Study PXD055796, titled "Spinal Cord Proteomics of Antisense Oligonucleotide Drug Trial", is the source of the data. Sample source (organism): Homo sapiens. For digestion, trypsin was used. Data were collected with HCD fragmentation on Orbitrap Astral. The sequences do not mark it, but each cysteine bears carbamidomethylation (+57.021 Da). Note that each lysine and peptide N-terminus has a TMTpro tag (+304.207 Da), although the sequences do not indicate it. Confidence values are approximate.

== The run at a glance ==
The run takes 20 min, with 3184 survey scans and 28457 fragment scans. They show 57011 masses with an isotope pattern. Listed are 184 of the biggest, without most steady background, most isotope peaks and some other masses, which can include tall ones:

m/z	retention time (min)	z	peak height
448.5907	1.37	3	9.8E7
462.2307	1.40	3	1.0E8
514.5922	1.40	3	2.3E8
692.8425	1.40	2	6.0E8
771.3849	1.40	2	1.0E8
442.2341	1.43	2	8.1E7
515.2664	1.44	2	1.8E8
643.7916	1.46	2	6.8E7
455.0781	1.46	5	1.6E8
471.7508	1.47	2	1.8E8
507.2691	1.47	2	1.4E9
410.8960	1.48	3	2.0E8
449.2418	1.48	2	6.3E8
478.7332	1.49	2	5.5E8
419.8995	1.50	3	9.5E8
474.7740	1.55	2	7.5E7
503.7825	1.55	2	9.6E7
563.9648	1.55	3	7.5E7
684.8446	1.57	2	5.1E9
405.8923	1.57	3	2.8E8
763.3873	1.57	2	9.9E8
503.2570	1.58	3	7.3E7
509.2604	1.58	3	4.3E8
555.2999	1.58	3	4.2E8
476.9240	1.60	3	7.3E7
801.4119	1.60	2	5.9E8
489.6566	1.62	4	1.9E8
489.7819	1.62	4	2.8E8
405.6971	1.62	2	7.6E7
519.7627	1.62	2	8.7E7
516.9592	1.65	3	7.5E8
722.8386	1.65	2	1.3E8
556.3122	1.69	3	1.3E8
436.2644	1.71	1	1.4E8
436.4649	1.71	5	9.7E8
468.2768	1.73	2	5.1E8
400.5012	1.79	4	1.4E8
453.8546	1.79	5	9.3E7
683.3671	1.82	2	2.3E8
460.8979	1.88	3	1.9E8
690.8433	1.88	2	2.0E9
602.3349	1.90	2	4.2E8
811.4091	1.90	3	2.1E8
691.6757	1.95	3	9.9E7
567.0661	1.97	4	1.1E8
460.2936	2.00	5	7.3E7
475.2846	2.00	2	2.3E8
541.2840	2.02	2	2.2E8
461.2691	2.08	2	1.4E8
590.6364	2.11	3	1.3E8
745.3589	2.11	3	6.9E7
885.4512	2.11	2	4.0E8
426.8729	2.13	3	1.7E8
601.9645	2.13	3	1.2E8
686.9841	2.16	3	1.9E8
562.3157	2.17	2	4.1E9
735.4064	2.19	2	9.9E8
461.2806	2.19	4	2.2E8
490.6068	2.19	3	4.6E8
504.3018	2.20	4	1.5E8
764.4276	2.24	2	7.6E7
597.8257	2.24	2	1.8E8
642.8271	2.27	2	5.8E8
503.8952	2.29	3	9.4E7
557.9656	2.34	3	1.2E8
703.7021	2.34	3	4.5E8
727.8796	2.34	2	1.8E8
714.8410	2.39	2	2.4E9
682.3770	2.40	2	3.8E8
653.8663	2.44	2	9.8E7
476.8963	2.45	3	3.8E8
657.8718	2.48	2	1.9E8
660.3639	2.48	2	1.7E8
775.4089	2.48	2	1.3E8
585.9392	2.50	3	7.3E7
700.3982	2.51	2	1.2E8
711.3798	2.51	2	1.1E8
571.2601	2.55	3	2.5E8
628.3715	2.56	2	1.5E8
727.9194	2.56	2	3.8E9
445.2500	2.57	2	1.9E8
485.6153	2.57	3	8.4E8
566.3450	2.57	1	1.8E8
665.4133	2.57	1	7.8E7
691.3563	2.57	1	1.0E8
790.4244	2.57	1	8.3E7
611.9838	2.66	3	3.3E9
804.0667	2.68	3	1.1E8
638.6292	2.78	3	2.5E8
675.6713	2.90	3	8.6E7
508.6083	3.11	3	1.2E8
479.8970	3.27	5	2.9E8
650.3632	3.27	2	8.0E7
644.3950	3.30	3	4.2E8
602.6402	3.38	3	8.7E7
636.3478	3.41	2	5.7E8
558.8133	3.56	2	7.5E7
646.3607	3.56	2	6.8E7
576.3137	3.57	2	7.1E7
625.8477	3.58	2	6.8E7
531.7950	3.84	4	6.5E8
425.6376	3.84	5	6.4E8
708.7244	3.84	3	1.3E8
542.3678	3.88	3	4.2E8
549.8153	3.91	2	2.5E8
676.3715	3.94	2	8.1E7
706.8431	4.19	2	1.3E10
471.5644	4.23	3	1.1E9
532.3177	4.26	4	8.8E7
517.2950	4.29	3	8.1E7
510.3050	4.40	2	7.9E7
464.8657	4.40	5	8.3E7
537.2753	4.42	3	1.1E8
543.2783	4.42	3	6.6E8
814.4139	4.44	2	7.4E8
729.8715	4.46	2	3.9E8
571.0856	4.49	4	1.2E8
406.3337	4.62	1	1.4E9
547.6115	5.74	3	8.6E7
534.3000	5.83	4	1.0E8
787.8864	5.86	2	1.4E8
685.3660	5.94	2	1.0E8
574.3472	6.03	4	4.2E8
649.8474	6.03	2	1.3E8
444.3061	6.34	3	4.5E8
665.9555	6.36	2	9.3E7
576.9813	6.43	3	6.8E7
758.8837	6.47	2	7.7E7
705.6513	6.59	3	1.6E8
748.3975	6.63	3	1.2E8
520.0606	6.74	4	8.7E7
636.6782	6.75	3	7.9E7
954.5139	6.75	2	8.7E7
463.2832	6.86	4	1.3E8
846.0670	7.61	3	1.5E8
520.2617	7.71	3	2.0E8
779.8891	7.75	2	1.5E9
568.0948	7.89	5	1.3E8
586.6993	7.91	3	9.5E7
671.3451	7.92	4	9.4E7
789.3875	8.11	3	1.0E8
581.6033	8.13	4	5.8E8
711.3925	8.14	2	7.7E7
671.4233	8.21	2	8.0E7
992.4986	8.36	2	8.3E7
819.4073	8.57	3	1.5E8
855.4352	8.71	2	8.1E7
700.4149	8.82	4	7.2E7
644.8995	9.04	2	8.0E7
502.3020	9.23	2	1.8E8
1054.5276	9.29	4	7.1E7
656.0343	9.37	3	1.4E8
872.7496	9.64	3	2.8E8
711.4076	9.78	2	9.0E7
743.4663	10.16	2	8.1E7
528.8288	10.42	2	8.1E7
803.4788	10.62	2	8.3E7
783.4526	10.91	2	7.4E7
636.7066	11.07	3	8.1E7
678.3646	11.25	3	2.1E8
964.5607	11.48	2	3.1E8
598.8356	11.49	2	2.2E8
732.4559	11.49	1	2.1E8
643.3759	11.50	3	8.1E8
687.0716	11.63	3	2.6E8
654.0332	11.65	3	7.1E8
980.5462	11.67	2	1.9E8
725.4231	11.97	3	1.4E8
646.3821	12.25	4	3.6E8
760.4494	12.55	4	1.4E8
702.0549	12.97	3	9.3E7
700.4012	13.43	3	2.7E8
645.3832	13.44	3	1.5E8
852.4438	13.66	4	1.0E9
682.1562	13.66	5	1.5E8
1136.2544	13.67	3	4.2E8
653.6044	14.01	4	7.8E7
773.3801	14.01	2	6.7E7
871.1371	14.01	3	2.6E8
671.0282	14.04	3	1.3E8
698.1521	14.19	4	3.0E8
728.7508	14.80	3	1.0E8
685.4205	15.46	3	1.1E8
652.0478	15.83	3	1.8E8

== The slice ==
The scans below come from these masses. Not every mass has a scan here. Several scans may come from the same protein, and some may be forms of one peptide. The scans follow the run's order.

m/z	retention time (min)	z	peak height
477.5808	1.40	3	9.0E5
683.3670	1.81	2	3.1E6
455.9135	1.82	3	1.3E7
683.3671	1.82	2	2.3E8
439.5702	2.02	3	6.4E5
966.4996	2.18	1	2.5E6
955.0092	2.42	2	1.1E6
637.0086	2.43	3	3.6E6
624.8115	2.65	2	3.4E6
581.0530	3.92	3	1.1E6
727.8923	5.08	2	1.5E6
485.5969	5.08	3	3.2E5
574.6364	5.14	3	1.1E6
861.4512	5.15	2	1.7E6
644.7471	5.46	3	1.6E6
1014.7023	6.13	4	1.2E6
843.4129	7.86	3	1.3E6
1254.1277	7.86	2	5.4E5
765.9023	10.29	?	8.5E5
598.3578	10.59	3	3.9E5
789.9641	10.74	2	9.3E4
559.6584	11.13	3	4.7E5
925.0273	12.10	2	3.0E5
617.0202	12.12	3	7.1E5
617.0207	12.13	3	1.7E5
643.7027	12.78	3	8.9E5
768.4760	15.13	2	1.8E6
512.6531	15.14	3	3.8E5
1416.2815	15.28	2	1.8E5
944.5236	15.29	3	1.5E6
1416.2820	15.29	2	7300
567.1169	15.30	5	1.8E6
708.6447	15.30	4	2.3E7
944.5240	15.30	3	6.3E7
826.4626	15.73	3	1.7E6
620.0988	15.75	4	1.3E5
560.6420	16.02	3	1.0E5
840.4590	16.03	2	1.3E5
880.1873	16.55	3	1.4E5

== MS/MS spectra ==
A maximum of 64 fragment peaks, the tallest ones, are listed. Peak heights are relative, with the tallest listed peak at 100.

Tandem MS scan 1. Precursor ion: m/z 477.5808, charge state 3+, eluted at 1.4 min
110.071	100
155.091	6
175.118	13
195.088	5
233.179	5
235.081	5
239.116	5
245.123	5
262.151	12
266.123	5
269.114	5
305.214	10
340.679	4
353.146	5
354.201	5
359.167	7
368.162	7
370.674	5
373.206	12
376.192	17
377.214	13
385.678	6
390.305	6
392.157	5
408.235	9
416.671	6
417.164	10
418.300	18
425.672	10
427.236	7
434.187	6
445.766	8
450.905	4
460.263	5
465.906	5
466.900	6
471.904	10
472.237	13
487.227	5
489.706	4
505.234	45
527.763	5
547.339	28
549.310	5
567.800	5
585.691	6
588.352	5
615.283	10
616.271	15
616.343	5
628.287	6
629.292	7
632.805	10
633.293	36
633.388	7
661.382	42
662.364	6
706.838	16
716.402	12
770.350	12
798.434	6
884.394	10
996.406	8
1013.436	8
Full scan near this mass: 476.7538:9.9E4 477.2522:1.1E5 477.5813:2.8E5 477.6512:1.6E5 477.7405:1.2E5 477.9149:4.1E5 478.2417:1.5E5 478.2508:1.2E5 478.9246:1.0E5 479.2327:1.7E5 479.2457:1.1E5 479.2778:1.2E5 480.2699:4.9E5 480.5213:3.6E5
Best candidate: LENHQENSR
Match probability: 0.99
Source protein: Cell growth-regulating nucleolar protein (LYAR, Q9NX58)
Annotation: imm H 110.071 | y1 175.118 | y2-NH3 245.123 | y2 262.151 | internal HQ 266.123 | cleaved tag 305.214 | y3-NH3 359.167 | y3 376.192 | y6²⁺ 385.678 | a1 390.305 | b1 418.300 | y7-NH3²⁺ 434.187 | precursor-NH3³⁺ 471.904 | precursor-NH3³⁺+i 472.237 | y4-H2O 487.227 | y4 505.234 | b2 547.339 | y5-H2O 615.283 | y5-NH3 616.271 | y5 633.293 | a3 633.388 | b3 661.382 | y6 770.350 | b4 798.434 | y7 884.394 | y8-NH3 996.406 | y8 1013.436

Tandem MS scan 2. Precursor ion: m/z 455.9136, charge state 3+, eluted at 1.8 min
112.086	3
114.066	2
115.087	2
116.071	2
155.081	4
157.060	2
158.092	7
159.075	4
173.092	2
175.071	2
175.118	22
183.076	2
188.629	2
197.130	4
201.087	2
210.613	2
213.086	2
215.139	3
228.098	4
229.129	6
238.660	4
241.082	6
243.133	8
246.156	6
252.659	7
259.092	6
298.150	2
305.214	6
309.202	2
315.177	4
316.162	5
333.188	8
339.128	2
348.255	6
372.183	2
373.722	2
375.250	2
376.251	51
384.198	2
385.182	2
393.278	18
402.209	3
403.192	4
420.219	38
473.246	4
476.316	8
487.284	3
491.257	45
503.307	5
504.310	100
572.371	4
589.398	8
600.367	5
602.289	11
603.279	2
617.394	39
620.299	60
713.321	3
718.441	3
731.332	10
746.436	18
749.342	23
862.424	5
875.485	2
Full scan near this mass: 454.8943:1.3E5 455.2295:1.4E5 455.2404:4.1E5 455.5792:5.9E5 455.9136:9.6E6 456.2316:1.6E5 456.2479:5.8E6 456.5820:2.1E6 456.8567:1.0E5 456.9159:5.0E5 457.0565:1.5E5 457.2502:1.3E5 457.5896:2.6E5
Best candidate: AQLEEASSAR
Match probability: 0.99
Source protein: Alpha-internexin (INA, Q16352)
Annotation: imm R-NH3 112.086 | internal SS-H2O 157.060 | y1-NH3 158.092 | internal AS 159.075 | internal EA-CO 173.092 | internal SS 175.071 | y1 175.118 | internal EA-H2O 183.076 | internal EA 201.087 | y4²⁺ 210.613 | internal LE-CO 215.139 | y2-NH3 229.129 | internal EE-H2O 241.082 | internal LE 243.133 | y2 246.156 | internal EE 259.092 | cleaved tag 305.214 | y3-H2O 315.177 | y3-NH3 316.162 | y3 333.188 | a1 348.255 | b1 376.251 | y4-H2O 402.209 | y4-NH3 403.192 | y4 420.219 | y5-H2O 473.246 | a2 476.316 | b2-NH3 487.284 | y5 491.257 | b2 504.310 | a3 589.398 | b3-NH3 600.367 | y6-H2O 602.289 | b3 617.394 | y6 620.299 | a4 718.441 | y7-H2O 731.332 | b4 746.436 | y7 749.342 | y8 862.424 | b5 875.485

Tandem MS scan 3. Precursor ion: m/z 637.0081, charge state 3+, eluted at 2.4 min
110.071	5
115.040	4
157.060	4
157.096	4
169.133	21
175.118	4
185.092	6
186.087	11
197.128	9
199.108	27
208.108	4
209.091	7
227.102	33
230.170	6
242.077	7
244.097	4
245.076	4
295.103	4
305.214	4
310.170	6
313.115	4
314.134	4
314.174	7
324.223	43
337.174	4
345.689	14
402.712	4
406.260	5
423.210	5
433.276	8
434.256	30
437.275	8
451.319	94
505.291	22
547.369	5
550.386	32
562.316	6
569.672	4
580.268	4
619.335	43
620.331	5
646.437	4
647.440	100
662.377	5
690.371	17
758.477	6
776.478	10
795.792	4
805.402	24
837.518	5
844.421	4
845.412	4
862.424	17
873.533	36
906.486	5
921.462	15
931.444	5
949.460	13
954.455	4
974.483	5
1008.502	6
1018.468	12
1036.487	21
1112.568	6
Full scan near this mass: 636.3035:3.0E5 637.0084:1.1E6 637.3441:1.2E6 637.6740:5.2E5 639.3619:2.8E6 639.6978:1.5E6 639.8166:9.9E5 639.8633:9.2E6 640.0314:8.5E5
Best candidate: EANAN(+0.98)GSSPEPVK
Match probability: 0.99
Source protein: MAP7 domain-containing protein 1 (MAP7D1, Q3KQU3)
Annotation: internal SP-CO 157.096 | internal PV-CO 169.133 | internal SP 185.092 | internal AN 186.087 | internal PV 197.128 | internal PE-CO 199.108 | internal PE-H2O 209.091 | internal PE 227.102 | cleaved tag 305.214 | internal SPE 314.134 | y3²⁺ 324.223 | a1 406.260 | b1 434.256 | y5²⁺ 437.275 | y1 451.319 | b2 505.291 | y2 550.386 | b3 619.335 | y3 647.440 | a4 662.377 | b4 690.371 | y4-H2O 758.477 | y4 776.478 | b5 805.402 | b6-H2O 844.421 | b6 862.424 | y5 873.533 | a7 921.462 | b7-H2O 931.444 | b7 949.460 | b8-H2O 1018.468 | b8 1036.487

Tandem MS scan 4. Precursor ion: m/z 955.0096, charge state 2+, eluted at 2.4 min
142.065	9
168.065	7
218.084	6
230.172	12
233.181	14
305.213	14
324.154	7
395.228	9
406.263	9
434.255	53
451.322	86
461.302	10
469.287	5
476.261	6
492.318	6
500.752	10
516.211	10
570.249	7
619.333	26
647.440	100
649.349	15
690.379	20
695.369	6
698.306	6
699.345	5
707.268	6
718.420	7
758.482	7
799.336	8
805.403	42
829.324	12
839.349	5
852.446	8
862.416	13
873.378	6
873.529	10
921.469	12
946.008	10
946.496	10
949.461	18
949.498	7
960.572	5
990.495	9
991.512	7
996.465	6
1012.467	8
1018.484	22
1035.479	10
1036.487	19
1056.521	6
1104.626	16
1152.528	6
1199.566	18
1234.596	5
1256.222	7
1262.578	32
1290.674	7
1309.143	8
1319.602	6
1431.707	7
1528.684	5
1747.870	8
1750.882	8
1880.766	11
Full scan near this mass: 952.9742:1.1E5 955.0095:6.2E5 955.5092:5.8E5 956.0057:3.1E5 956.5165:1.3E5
The same neutral mass as scan 3, in a different charge state and at about the same time. The peaks in common include scan 3's b4, b5, b6, b7, b8, y1, y3 and y5.
Best candidate: EANAN(+0.98)GSSPEPVK
Match probability: 0.99
Source protein: MAP7 domain-containing protein 1 (MAP7D1, Q3KQU3)
Annotation: cleaved tag 305.213 | internal PEP 324.154 | a1 406.263 | b1 434.255 | y1 451.322 | b3 619.333 | y3 647.440 | b4 690.379 | y4-H2O 758.482 | b5 805.403 | b6 862.416 | y5 873.529 | precursor-H2O²⁺ 946.008 | precursor-NH3²⁺ 946.496 | b7 949.461 | y6 960.572 | b8-H2O 1018.484 | b8 1036.487 | y8 1104.626 | b10 1262.578 | y10 1290.674

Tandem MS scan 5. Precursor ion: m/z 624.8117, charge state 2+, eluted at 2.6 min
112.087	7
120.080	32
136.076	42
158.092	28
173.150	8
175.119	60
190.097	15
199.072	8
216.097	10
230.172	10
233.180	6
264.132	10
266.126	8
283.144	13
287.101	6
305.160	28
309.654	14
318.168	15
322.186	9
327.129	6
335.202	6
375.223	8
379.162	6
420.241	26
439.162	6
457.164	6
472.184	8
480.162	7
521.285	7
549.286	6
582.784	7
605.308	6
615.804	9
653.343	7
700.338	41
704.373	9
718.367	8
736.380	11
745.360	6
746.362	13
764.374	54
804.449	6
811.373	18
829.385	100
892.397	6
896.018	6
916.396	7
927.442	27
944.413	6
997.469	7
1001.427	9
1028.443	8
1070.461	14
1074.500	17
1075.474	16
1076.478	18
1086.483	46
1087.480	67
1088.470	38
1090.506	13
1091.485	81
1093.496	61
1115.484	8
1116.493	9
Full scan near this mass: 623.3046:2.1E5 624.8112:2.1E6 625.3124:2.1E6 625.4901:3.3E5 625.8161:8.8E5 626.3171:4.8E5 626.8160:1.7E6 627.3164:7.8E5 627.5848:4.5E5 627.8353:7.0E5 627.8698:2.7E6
Best candidate: DESQYFR
Match probability: 0.90
Source protein: Phosphatidylinositol 3,4,5-trisphosphate-dependent Rac exchanger 1 protein (PREX1, Q8TCU6)
Annotation: imm R-NH3 112.087 | imm F 120.080 | imm Y 136.076 | y1-NH3 158.092 | y1 175.119 | internal SQ 216.097 | y2-NH3 305.160 | y2 322.186 | internal SQY 379.162 | b1 420.241 | a2 521.285 | b2 549.286 | precursor-H2O²⁺ 615.804 | y5 700.338 | a4 736.380 | b4-H2O 746.362 | b4 764.374 | y6-H2O 811.373 | y6 829.385 | b5 927.442 | b6 1074.500

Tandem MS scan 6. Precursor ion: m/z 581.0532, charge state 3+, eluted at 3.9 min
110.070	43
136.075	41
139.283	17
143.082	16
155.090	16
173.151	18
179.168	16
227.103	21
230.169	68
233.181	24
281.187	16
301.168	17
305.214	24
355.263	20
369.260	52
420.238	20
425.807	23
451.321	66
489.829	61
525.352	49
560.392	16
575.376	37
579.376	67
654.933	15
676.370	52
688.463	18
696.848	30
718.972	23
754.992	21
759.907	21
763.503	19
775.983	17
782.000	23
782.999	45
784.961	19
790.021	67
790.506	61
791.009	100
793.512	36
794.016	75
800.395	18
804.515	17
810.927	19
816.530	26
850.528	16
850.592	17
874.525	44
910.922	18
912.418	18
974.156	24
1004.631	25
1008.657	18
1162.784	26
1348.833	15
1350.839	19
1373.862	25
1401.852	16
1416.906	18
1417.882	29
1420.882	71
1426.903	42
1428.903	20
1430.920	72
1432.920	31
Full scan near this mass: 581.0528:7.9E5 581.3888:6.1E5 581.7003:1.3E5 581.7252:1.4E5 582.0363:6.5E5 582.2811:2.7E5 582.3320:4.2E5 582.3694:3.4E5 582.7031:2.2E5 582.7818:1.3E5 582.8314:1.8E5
Best candidate: KIQALQK
Match probability: 0.50
Other candidates: KLQALQK (prob. 0.25)
Source protein: Coiled-coil domain-containing protein 6 (CCDC6, Q16204) (or a close relative), if the peptide is right
Annotation, taking the likeliest candidate: cleaved tag 305.214 | b1²⁺ 369.260 | b2²⁺ 425.807 | y1 451.321 | b3²⁺ 489.829 | b4²⁺ 525.352 | precursor-NH3³⁺ 575.376 | y2 579.376 | y4 763.503 | b2 850.592 | y5-NH3 874.525 | y6 1004.631 | b5 1162.784

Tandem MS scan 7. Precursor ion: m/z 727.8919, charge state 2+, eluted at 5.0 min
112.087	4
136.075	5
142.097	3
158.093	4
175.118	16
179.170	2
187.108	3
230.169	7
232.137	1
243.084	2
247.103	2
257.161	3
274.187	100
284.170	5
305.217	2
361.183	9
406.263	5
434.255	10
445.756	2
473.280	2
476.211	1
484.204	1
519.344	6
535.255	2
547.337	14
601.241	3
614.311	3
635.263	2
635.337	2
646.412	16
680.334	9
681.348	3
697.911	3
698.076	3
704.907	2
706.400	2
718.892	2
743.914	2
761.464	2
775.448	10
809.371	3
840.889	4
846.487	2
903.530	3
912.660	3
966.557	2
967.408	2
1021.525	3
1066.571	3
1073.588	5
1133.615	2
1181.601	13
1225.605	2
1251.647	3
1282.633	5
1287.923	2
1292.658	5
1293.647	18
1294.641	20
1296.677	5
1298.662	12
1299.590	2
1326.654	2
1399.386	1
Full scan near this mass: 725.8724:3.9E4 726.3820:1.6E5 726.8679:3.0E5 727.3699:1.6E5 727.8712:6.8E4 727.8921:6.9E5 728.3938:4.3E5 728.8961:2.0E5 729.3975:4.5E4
Best candidate: ELVEAGYDVR
Match probability: 0.99
Source protein: Palmitoyltransferase ZDHHC17 (ZDHHC17, Q8IUH5) (or a close relative)
Annotation: imm R-NH3 112.087 | imm Y 136.075 | y1-NH3 158.093 | y1 175.118 | y2-NH3 257.161 | y2 274.187 | a1 406.263 | b1 434.255 | a2 519.344 | y4-NH3 535.255 | b2 547.337 | b3 646.412 | y6 680.334 | precursor-H2O²⁺ 718.892 | b4 775.448 | y7 809.371 | b5 846.487 | y9 1021.525 | b7 1066.571 | b8 1181.601

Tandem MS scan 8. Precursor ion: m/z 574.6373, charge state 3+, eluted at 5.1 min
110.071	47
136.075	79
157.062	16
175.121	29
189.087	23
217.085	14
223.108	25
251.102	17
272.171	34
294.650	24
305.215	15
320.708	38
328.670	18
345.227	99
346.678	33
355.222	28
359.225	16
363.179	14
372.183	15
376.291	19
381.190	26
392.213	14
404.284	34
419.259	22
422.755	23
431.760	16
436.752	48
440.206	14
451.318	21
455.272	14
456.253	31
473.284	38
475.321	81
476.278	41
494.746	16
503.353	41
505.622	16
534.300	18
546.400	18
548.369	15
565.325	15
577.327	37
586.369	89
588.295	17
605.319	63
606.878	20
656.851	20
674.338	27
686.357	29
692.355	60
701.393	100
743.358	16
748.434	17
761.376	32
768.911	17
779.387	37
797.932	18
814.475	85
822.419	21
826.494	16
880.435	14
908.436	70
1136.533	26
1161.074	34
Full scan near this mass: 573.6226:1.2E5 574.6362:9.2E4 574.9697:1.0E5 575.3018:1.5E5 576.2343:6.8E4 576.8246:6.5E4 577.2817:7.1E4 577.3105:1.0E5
Best candidate: NGESSELDLQGIR
Match probability: 0.99
Source protein: Protein canopy homolog 2 (CNPY2, Q9Y2B0)
Annotation: y1 175.121 | cleaved tag 305.215 | y3 345.227 | b1 419.259 | y4-H2O 455.272 | y4-NH3 456.253 | y4 473.284 | b2 476.278 | a3 577.327 | y5 586.369 | b3-NH3 588.295 | b3 605.319 | b4-H2O 674.338 | b4 692.355 | y6 701.393 | b5-H2O 761.376 | b5 779.387 | y7 814.475 | a6 880.435 | b6 908.436 | b8 1136.533

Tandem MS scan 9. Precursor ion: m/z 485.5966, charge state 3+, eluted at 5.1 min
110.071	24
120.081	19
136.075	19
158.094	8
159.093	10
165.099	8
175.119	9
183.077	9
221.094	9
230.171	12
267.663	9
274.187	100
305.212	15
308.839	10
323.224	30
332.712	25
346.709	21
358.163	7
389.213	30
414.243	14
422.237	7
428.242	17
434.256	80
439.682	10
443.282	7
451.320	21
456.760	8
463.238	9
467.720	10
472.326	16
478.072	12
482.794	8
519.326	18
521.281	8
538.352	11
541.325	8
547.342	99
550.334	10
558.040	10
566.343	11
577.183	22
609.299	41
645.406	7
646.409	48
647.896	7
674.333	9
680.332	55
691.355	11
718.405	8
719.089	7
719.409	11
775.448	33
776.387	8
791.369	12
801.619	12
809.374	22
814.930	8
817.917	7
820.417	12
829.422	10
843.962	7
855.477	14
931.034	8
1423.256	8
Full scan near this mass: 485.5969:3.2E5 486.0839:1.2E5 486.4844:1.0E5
The same neutral mass as scan 7, in a different charge state and at about the same time. Recurring here: that scan's b1, b2, b3, b4, y1, y2, y6 and y7.
Best candidate: ELVEAGYDVR
Match probability: 0.99
Source protein: Palmitoyltransferase ZDHHC17 (ZDHHC17, Q8IUH5) (or a close relative)
Annotation: imm Y 136.075 | y1-NH3 158.094 | y1 175.119 | internal GY 221.094 | y2 274.187 | cleaved tag 305.212 | y3 389.213 | b1 434.256 | b2 547.342 | y5 609.299 | b3 646.409 | y6 680.332 | b4 775.448 | y7-H2O 791.369 | y7 809.374

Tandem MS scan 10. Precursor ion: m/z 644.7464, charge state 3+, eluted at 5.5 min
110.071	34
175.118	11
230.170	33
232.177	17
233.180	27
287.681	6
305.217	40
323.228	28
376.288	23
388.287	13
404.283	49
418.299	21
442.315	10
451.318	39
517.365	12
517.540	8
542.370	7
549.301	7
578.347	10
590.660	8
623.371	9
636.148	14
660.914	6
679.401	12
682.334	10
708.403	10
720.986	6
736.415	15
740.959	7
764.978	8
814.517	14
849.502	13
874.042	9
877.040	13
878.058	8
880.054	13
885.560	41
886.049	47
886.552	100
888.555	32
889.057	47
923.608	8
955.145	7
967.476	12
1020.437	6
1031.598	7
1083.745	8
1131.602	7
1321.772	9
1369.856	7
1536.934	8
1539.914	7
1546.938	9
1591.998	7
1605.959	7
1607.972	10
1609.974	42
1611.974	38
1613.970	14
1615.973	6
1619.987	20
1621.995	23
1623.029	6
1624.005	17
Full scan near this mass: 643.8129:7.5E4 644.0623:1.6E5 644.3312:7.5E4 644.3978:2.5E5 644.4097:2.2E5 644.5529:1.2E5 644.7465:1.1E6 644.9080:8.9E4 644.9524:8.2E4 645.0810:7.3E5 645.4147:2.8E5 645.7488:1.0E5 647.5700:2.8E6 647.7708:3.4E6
Best candidate: VSSTGLSLKK
Match probability: 0.99
Source protein: Alpha-internexin (INA, Q16352)
Annotation: cleaved tag 305.217 | a1 376.288 | b1 404.283 | y2²⁺ 442.315 | y1 451.318 | y4²⁺ 542.370 | b3 578.347 | b4 679.401 | b5 736.415 | y9²⁺ 764.978 | b6 849.502 | b8-H2O 1031.598 | y4 1083.745

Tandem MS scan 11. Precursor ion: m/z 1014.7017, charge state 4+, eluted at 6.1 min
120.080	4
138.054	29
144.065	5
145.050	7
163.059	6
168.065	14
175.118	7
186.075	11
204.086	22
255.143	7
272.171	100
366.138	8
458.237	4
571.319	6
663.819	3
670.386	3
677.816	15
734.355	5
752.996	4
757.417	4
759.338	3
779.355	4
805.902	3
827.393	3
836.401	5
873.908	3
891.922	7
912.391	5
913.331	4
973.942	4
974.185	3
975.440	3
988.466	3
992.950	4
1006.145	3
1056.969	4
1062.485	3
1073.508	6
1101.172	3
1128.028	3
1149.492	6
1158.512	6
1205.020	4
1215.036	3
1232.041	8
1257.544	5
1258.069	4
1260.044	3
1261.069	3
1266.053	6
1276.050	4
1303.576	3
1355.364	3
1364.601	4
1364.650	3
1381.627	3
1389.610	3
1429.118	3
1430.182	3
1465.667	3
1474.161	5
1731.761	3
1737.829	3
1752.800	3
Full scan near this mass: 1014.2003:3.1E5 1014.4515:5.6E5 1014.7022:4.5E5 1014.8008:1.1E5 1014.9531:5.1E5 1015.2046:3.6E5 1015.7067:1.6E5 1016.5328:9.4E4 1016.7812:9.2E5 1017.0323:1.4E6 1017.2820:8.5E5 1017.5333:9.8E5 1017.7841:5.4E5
Best candidate: not identified

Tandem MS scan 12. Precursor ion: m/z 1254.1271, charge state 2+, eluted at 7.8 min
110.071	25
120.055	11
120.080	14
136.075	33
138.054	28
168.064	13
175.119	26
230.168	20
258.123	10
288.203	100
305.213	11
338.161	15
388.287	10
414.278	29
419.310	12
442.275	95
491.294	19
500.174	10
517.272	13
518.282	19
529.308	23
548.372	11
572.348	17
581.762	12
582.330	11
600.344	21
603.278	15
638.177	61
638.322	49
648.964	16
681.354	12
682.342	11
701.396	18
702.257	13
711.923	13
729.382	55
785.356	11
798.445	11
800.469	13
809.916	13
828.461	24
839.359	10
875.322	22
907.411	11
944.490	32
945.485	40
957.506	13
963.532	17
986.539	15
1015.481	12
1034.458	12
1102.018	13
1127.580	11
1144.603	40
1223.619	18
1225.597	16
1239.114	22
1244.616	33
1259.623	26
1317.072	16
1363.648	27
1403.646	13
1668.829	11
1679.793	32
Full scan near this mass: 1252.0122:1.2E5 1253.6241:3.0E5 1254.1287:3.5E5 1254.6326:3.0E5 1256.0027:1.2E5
Best candidate: HSAEVAGYQDSIGQLENDLR as its M+1 isotope
Match probability: 0.90
Other candidates: HSAEVAGYQ(+0.98)DSIGQLENDLR (prob. 0.10)
Source protein: Alpha-internexin (INA, Q16352)
Annotation, taking the likeliest candidate: imm H 110.071 | imm Y 136.075 | y1 175.119 | y2 288.203 | cleaved tag 305.213 | a1 414.278 | b1 442.275 | y4 517.272 | b2 529.308 | a3 572.348 | b3-H2O 582.330 | b3 600.344 | a4 701.396 | b4 729.382 | b5 828.461 | y8 944.490 | y10-NH3 1127.580 | y10 1144.603 | precursor-H2O²⁺ 1244.616 | y11 1259.623

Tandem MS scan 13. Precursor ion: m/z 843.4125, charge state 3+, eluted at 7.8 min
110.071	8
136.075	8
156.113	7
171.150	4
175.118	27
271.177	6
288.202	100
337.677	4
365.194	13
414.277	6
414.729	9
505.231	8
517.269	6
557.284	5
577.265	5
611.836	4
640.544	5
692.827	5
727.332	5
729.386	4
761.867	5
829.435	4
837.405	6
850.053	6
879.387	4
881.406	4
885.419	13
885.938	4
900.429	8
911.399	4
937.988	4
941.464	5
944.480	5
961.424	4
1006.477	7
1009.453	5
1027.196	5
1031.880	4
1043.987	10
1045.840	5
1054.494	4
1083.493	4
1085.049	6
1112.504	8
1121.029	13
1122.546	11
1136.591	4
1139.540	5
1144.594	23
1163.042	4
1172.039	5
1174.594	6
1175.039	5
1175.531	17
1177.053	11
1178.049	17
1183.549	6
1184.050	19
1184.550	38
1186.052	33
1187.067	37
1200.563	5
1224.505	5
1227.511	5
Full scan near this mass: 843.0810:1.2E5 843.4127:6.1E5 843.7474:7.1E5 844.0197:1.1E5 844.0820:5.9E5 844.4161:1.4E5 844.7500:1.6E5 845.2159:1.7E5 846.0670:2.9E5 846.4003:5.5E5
Best candidate: HSAEVAGYQDSIGQLENDLR with a sodium ion in place of a proton (+21.982 Da); the site is not settled
Match probability: 0.40
Source protein: Alpha-internexin (INA, Q16352), if the peptide is right
Annotation: imm H 110.071 | imm Y 136.075 | y1 175.118 | y2-NH3 271.177 | y2 288.202 | b4²⁺ 365.194 | a1 414.277 | b5²⁺ 414.729 | y4 517.269 | b10²⁺ 692.827 | b11-H2O²⁺ 727.332 | b4 729.386 | precursor-H2O³⁺ 837.405 | b14²⁺ 885.419 | y16²⁺ 900.429 | y8 944.480 | b16²⁺ 1006.477 | y19²⁺ 1043.987 | b17-H2O²⁺ 1054.494 | b18-NH3²⁺ 1112.504 | b18²⁺ 1121.029 | y10 1144.594

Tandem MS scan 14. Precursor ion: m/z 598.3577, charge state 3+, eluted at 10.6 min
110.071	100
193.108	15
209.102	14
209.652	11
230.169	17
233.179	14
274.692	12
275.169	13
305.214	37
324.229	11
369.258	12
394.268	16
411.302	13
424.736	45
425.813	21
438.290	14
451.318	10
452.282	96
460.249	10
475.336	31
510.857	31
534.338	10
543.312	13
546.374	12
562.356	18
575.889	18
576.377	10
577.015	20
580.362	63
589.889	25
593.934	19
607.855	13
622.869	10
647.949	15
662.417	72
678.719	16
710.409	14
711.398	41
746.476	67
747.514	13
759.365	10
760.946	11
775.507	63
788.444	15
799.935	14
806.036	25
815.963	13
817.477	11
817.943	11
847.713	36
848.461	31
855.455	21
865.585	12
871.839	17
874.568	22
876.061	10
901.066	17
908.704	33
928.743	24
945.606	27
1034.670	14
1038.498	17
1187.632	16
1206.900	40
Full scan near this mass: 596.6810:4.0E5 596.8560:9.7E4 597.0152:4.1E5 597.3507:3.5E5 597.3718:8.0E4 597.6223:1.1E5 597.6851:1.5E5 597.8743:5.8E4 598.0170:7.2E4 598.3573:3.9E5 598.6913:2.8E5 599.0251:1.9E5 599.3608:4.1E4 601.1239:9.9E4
Best candidate: FPLLVAHMEK
Match probability: 0.99
Source protein: E3 ubiquitin-protein ligase MYCBP2 (MYCBP2, O75592)
Annotation: imm H 110.071 | cleaved tag 305.214 | internal PLL 324.229 | y4²⁺ 424.736 | y1 451.318 | b1 452.282 | y5²⁺ 460.249 | y2-H2O 562.356 | y2 580.362 | y8²⁺ 622.869 | b3 662.417 | y3 711.398 | b4 775.507 | y4 848.461 | b5 874.568 | b6 945.606

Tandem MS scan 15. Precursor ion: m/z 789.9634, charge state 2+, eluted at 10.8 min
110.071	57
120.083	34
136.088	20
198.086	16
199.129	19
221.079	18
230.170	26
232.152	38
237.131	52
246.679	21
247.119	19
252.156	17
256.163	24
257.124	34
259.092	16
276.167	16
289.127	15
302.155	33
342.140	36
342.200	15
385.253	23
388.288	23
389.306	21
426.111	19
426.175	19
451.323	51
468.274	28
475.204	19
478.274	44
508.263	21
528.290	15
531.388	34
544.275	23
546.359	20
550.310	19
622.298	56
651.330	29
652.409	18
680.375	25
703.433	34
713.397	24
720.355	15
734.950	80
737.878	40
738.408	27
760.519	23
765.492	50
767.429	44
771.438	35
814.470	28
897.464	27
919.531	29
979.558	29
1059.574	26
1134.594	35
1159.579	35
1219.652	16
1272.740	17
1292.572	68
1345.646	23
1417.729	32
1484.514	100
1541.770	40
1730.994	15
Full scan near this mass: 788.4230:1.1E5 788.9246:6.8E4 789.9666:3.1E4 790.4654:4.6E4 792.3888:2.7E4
Best candidate: YIAITMMK
Match probability: 0.90
Source protein: E3 ubiquitin-protein ligase MYCBP2 (MYCBP2, O75592)
Annotation: y1 451.323 | b1 468.274 | b3 652.409 | y3 713.397 | b4 765.492 | y4 814.470 | b6-H2O 979.558

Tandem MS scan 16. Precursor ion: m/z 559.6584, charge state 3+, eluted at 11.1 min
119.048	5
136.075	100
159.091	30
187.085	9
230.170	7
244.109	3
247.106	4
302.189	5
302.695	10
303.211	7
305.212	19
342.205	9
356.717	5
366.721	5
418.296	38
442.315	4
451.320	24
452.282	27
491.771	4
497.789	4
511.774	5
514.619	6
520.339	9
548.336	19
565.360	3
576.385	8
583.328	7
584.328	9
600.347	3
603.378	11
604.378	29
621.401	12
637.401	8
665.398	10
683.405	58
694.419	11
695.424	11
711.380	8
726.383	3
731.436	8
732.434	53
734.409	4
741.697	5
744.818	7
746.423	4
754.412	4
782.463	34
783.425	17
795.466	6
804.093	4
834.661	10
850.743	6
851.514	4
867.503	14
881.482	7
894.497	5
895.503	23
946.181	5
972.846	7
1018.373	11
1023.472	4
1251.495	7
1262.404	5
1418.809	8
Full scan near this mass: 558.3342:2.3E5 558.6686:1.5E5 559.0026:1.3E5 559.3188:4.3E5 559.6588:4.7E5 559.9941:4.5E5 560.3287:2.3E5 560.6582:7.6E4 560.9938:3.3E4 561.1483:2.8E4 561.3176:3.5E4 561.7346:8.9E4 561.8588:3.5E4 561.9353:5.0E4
Best candidate: IWQYVYS(-18.01)K
Match probability: 0.90
Source protein: Beta-centractin (ACTR1B, P42025) (or a close relative)
Annotation: imm Y 136.075 | imm W 159.091 | cleaved tag 305.212 | y3²⁺ 342.205 | b1 418.296 | y1 451.320 | y2 520.339 | a2 576.385 | b2 604.378 | y3-H2O 665.398 | y3 683.405 | b3 732.434 | y4 782.463 | a4 867.503 | b4 895.503

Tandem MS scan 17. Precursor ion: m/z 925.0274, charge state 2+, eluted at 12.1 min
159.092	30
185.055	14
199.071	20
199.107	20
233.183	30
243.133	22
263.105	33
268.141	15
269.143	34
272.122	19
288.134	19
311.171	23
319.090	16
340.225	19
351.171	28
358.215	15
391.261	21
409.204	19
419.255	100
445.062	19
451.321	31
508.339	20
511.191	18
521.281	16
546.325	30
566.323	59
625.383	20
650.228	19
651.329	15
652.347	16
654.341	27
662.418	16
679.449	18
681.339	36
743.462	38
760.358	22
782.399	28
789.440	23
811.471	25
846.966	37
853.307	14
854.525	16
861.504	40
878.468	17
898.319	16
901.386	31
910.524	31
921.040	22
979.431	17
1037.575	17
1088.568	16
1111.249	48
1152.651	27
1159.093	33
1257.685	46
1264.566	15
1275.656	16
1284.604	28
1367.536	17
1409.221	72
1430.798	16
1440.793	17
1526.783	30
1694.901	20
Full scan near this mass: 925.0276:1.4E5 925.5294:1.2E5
Best candidate: NFPIYVWSSK
Match probability: 0.99
Source protein: Endoplasmin (HSP90B1, P14625)
Annotation: imm W 159.092 | internal FPI 358.215 | a1 391.261 | b1 419.255 | y1 451.321 | b2 566.323 | y3 625.383 | y4 811.471 | y5 910.524 | y9 1430.798

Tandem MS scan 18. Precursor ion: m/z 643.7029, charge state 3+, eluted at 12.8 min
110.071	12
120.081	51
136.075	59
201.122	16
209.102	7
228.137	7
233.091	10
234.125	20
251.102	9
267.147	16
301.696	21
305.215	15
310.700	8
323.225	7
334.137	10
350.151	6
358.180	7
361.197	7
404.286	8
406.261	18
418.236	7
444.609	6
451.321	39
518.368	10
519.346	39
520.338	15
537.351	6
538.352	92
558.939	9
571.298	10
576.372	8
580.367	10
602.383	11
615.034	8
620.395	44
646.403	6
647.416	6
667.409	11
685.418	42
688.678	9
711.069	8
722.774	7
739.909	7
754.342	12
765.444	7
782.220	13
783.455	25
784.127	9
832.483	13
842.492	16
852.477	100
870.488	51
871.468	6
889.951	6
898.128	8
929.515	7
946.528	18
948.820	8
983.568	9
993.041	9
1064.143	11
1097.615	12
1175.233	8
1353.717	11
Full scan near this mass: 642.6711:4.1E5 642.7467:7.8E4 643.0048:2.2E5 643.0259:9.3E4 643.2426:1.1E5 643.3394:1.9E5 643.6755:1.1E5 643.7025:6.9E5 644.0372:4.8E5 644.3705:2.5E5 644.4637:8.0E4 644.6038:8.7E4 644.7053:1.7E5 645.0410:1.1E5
Best candidate: TITYSINFFSK
Match probability: 0.99
Source protein: 4'-phosphopantetheine phosphatase (PANK4, Q9NVE7)
Annotation: imm F 120.081 | imm Y 136.075 | internal SI 201.122 | internal YS-H2O 233.091 | internal YS 251.102 | cleaved tag 305.215 | b1 406.261 | y1 451.321 | b2 519.346 | y2-H2O 520.338 | y2 538.352 | b3-H2O 602.383 | b3 620.395 | y3-H2O 667.409 | y3 685.418 | b4-H2O 765.444 | b4 783.455 | y4 832.483 | a5 842.492 | b5-H2O 852.477 | b5 870.488 | y5 946.528 | b6 983.568 | b7 1097.615

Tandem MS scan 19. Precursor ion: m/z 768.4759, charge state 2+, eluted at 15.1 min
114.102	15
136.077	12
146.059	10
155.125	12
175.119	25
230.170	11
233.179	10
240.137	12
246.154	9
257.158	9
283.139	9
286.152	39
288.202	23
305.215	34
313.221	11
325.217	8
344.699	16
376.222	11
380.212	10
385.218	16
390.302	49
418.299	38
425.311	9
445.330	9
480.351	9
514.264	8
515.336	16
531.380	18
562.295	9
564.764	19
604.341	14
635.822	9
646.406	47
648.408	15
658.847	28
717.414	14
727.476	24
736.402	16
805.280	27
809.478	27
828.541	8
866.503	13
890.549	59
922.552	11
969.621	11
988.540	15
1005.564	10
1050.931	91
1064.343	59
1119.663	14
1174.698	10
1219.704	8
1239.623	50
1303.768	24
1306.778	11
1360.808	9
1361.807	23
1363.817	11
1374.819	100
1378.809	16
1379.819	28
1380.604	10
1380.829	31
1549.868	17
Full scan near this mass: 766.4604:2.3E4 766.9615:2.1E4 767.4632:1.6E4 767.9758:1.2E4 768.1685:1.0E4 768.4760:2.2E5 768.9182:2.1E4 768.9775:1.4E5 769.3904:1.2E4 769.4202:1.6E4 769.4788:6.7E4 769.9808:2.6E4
Best candidate: LLDYLVIVGAR
Match probability: 0.99
Source protein: MAP kinase-activating death domain protein (MADD, Q8WXG6)
Annotation: imm Y 136.077 | y1 175.119 | y2 246.154 | y3-NH3 286.152 | cleaved tag 305.215 | internal YLV 376.222 | y4-NH3 385.218 | a1 390.302 | b1 418.299 | internal LVIV 425.311 | y5 515.336 | b2 531.380 | b3 646.406 | y7 727.476 | b4 809.478 | y8 890.549 | b5 922.552 | y9-NH3 988.540 | y9 1005.564

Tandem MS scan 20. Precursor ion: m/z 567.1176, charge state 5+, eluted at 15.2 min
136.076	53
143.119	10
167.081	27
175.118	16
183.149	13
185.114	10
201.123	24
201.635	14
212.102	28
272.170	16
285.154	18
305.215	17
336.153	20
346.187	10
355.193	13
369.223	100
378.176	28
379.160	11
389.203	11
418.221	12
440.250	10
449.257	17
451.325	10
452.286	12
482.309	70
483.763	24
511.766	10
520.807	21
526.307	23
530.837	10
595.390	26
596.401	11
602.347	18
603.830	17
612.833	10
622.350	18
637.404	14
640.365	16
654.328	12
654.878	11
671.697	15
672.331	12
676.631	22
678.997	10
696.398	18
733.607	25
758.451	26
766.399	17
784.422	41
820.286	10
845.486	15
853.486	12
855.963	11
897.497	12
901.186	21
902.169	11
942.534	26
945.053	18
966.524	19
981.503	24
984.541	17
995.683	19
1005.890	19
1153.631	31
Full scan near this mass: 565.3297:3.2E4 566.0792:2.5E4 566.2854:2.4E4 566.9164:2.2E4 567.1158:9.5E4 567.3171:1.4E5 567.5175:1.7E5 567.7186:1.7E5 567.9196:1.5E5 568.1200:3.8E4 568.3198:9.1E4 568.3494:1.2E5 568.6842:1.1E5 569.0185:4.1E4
Best candidate: FSTSGLSISGLNPLPNPSYLLPPR
Match probability: 0.99
Source protein: Alpha-internexin (INA, Q16352)
Annotation: imm Y 136.076 | y1 175.118 | y3²⁺ 185.114 | internal LS 201.123 | internal NP 212.102 | y2 272.170 | internal GLN 285.154 | cleaved tag 305.215 | y3 369.223 | b1 452.286 | y4 482.309 | y5 595.390 | b3-H2O 622.350 | b3 640.365 | internal PNPSYL 672.331 | y6 758.451 | b5-H2O 766.399 | b5 784.422 | y7 845.486 | b6 897.497 | y8 942.534 | b7-H2O 966.524 | b7 984.541 | y10 1153.631

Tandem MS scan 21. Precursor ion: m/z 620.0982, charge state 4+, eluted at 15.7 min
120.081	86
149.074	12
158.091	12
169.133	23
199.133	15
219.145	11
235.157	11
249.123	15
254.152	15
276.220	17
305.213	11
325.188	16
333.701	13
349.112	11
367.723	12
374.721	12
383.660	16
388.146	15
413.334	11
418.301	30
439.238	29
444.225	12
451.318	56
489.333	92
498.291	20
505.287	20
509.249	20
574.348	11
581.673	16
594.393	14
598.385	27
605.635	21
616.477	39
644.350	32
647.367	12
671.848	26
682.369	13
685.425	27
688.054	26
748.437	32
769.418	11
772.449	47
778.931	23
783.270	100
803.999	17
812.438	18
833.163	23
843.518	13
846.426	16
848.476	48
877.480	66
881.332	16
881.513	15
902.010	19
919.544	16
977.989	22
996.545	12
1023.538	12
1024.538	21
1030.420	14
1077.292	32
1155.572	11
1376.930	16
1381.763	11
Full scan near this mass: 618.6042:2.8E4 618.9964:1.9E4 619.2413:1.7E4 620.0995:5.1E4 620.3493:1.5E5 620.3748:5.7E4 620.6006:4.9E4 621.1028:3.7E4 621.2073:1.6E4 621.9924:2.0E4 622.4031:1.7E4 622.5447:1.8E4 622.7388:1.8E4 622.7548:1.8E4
Best candidate: LAMQEFMILPVGASSFK
Match probability: 0.99
Source protein: Beta-enolase (ENO3, P13929)
Annotation: imm F 120.081 | cleaved tag 305.213 | internal PVGA 325.188 | b1 418.301 | y1 451.318 | b2 489.333 | y2 598.385 | y3 685.425 | b4 748.437 | y4 772.449 | b5 877.480 | a6 996.545 | b6 1024.538 | b7 1155.572 | b9 1381.763

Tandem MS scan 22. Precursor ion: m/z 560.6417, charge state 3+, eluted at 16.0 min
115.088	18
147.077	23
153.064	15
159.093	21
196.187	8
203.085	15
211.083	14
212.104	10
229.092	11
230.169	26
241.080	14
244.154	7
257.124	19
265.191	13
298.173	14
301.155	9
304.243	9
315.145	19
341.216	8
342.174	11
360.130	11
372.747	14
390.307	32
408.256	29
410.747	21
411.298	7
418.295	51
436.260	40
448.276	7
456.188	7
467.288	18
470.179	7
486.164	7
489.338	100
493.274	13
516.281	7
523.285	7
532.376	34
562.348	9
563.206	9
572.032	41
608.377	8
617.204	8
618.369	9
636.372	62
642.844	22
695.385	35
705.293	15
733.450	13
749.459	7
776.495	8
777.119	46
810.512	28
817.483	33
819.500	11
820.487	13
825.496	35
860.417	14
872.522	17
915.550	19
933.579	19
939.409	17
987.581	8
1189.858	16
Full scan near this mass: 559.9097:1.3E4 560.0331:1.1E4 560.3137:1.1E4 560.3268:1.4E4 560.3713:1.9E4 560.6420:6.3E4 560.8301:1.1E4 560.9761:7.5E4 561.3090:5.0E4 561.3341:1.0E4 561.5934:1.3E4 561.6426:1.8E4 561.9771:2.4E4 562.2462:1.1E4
Best candidate: MSILAIINNMQQ
Match probability: 0.99
Source protein: CCR4-NOT transcription complex subunit 8 (CNOT8, Q9UFF9)
Annotation: y1 147.077 | y2-H2O 257.124 | internal IIN 341.216 | a1 408.256 | internal ILAI 411.298 | b1 436.260 | b2 523.285 | a3 608.377 | b3-H2O 618.369 | b3 636.372 | b4 749.459 | b5 820.487 | y7 860.417 | b6-H2O 915.550 | b6 933.579

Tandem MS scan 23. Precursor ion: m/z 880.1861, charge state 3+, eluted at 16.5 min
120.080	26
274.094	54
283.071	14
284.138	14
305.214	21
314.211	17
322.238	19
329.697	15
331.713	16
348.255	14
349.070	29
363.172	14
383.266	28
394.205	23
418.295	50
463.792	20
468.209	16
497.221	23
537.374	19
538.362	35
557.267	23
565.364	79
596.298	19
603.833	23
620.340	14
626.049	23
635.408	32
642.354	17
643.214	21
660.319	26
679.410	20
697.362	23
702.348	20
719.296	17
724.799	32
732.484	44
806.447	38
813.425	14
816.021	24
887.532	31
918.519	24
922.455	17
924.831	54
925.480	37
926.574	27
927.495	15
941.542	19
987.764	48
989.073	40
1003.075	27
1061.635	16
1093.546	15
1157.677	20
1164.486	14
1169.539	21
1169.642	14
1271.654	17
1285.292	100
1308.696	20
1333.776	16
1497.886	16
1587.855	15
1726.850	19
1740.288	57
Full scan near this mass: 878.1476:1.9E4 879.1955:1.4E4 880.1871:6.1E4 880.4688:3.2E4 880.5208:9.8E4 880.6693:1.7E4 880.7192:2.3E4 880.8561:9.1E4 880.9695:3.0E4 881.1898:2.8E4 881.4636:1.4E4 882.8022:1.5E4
Best candidate: LFPPWIKPADTEPPPLLV
Match probability: 0.80
Source protein: Pre-mRNA-processing-splicing factor 8 (PRPF8, Q6P2Q9), if the peptide is right
Annotation: imm F 120.080 | cleaved tag 305.214 | b1 418.295 | a2 537.374 | y5 538.362 | b2 565.364 | y6 635.408 | b10²⁺ 887.532 | y15²⁺ 989.073

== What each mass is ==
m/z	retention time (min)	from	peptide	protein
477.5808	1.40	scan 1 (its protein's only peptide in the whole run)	LENHQENSR	LYAR (rests on one peptide)
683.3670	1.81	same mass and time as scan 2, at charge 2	AQLEEASSAR	INA
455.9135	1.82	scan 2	AQLEEASSAR	INA
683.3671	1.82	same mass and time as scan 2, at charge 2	AQLEEASSAR	INA
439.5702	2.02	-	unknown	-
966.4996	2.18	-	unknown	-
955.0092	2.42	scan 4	EANAN(+0.98)GSSPEPVK	MAP7D1
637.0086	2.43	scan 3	EANAN(+0.98)GSSPEPVK	MAP7D1
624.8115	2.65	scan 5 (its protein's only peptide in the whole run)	DESQYFR	PREX1 (rests on one peptide)
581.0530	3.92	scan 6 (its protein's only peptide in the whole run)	KIQALQK (uncertain)	CCDC6 (or a close relative), if the peptide is right (rests on one peptide)
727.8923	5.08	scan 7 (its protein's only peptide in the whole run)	ELVEAGYDVR	ZDHHC17 (or a close relative) (rests on one peptide)
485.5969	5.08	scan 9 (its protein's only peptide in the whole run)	ELVEAGYDVR	ZDHHC17 (or a close relative) (rests on one peptide)
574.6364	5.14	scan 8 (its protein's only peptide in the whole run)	NGESSELDLQGIR	CNPY2 (rests on one peptide)
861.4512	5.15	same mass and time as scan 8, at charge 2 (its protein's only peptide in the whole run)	NGESSELDLQGIR	CNPY2 (rests on one peptide)
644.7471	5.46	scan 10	VSSTGLSLKK	INA
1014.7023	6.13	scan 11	unknown	-
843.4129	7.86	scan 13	HSAEVAGYQDSIGQLENDLR + a sodium ion in place of a proton (+21.982 Da) (site open) (only a guess)	INA, if the peptide is right
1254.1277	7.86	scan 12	HSAEVAGYQDSIGQLENDLR as its M+1 isotope	INA
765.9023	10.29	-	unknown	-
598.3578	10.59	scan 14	FPLLVAHMEK	MYCBP2
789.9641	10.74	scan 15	YIAITMMK	MYCBP2
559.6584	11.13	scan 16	IWQYVYS(-18.01)K	ACTR1B (or a close relative)
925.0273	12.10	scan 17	NFPIYVWSSK	HSP90B1
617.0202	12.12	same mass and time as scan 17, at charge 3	NFPIYVWSSK	HSP90B1
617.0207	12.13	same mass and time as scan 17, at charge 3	NFPIYVWSSK	HSP90B1
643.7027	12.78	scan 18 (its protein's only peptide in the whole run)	TITYSINFFSK	PANK4 (rests on one peptide)
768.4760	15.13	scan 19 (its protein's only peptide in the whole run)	LLDYLVIVGAR	MADD (rests on one peptide)
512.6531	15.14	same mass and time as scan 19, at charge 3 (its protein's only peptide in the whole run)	LLDYLVIVGAR	MADD (rests on one peptide)
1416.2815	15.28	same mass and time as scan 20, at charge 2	FSTSGLSISGLNPLPNPSYLLPPR	INA
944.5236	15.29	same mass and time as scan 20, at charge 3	FSTSGLSISGLNPLPNPSYLLPPR	INA
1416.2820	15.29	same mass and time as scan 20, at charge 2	FSTSGLSISGLNPLPNPSYLLPPR	INA
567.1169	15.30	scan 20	FSTSGLSISGLNPLPNPSYLLPPR	INA
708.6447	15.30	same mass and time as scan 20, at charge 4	FSTSGLSISGLNPLPNPSYLLPPR	INA
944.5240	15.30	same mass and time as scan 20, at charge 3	FSTSGLSISGLNPLPNPSYLLPPR	INA
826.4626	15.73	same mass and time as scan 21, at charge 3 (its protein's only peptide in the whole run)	LAMQEFMILPVGASSFK	ENO3 (rests on one peptide)
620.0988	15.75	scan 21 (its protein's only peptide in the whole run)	LAMQEFMILPVGASSFK	ENO3 (rests on one peptide)
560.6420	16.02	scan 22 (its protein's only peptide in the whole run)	MSILAIINNMQQ	CNOT8 (rests on one peptide)
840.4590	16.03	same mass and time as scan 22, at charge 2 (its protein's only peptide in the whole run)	MSILAIINNMQQ	CNOT8 (rests on one peptide)
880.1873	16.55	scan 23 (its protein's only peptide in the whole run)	LFPPWIKPADTEPPPLLV (uncertain)	PRPF8, if the peptide is right (rests on one peptide)

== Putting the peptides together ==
- Scans 2, 10, 12 and 20: 4 peptides of Alpha-internexin (INA, Q16352). These scans cover residues 152-161, 347-366, 407-430 and 439-448 of its 499 residues. Scan 13 may belong here too.
- Scans 14 and 15: 2 peptides of E3 ubiquitin-protein ligase MYCBP2 (MYCBP2, O75592). These scans cover residues 1635-1644 and 2370-2377 of its 4678 residues.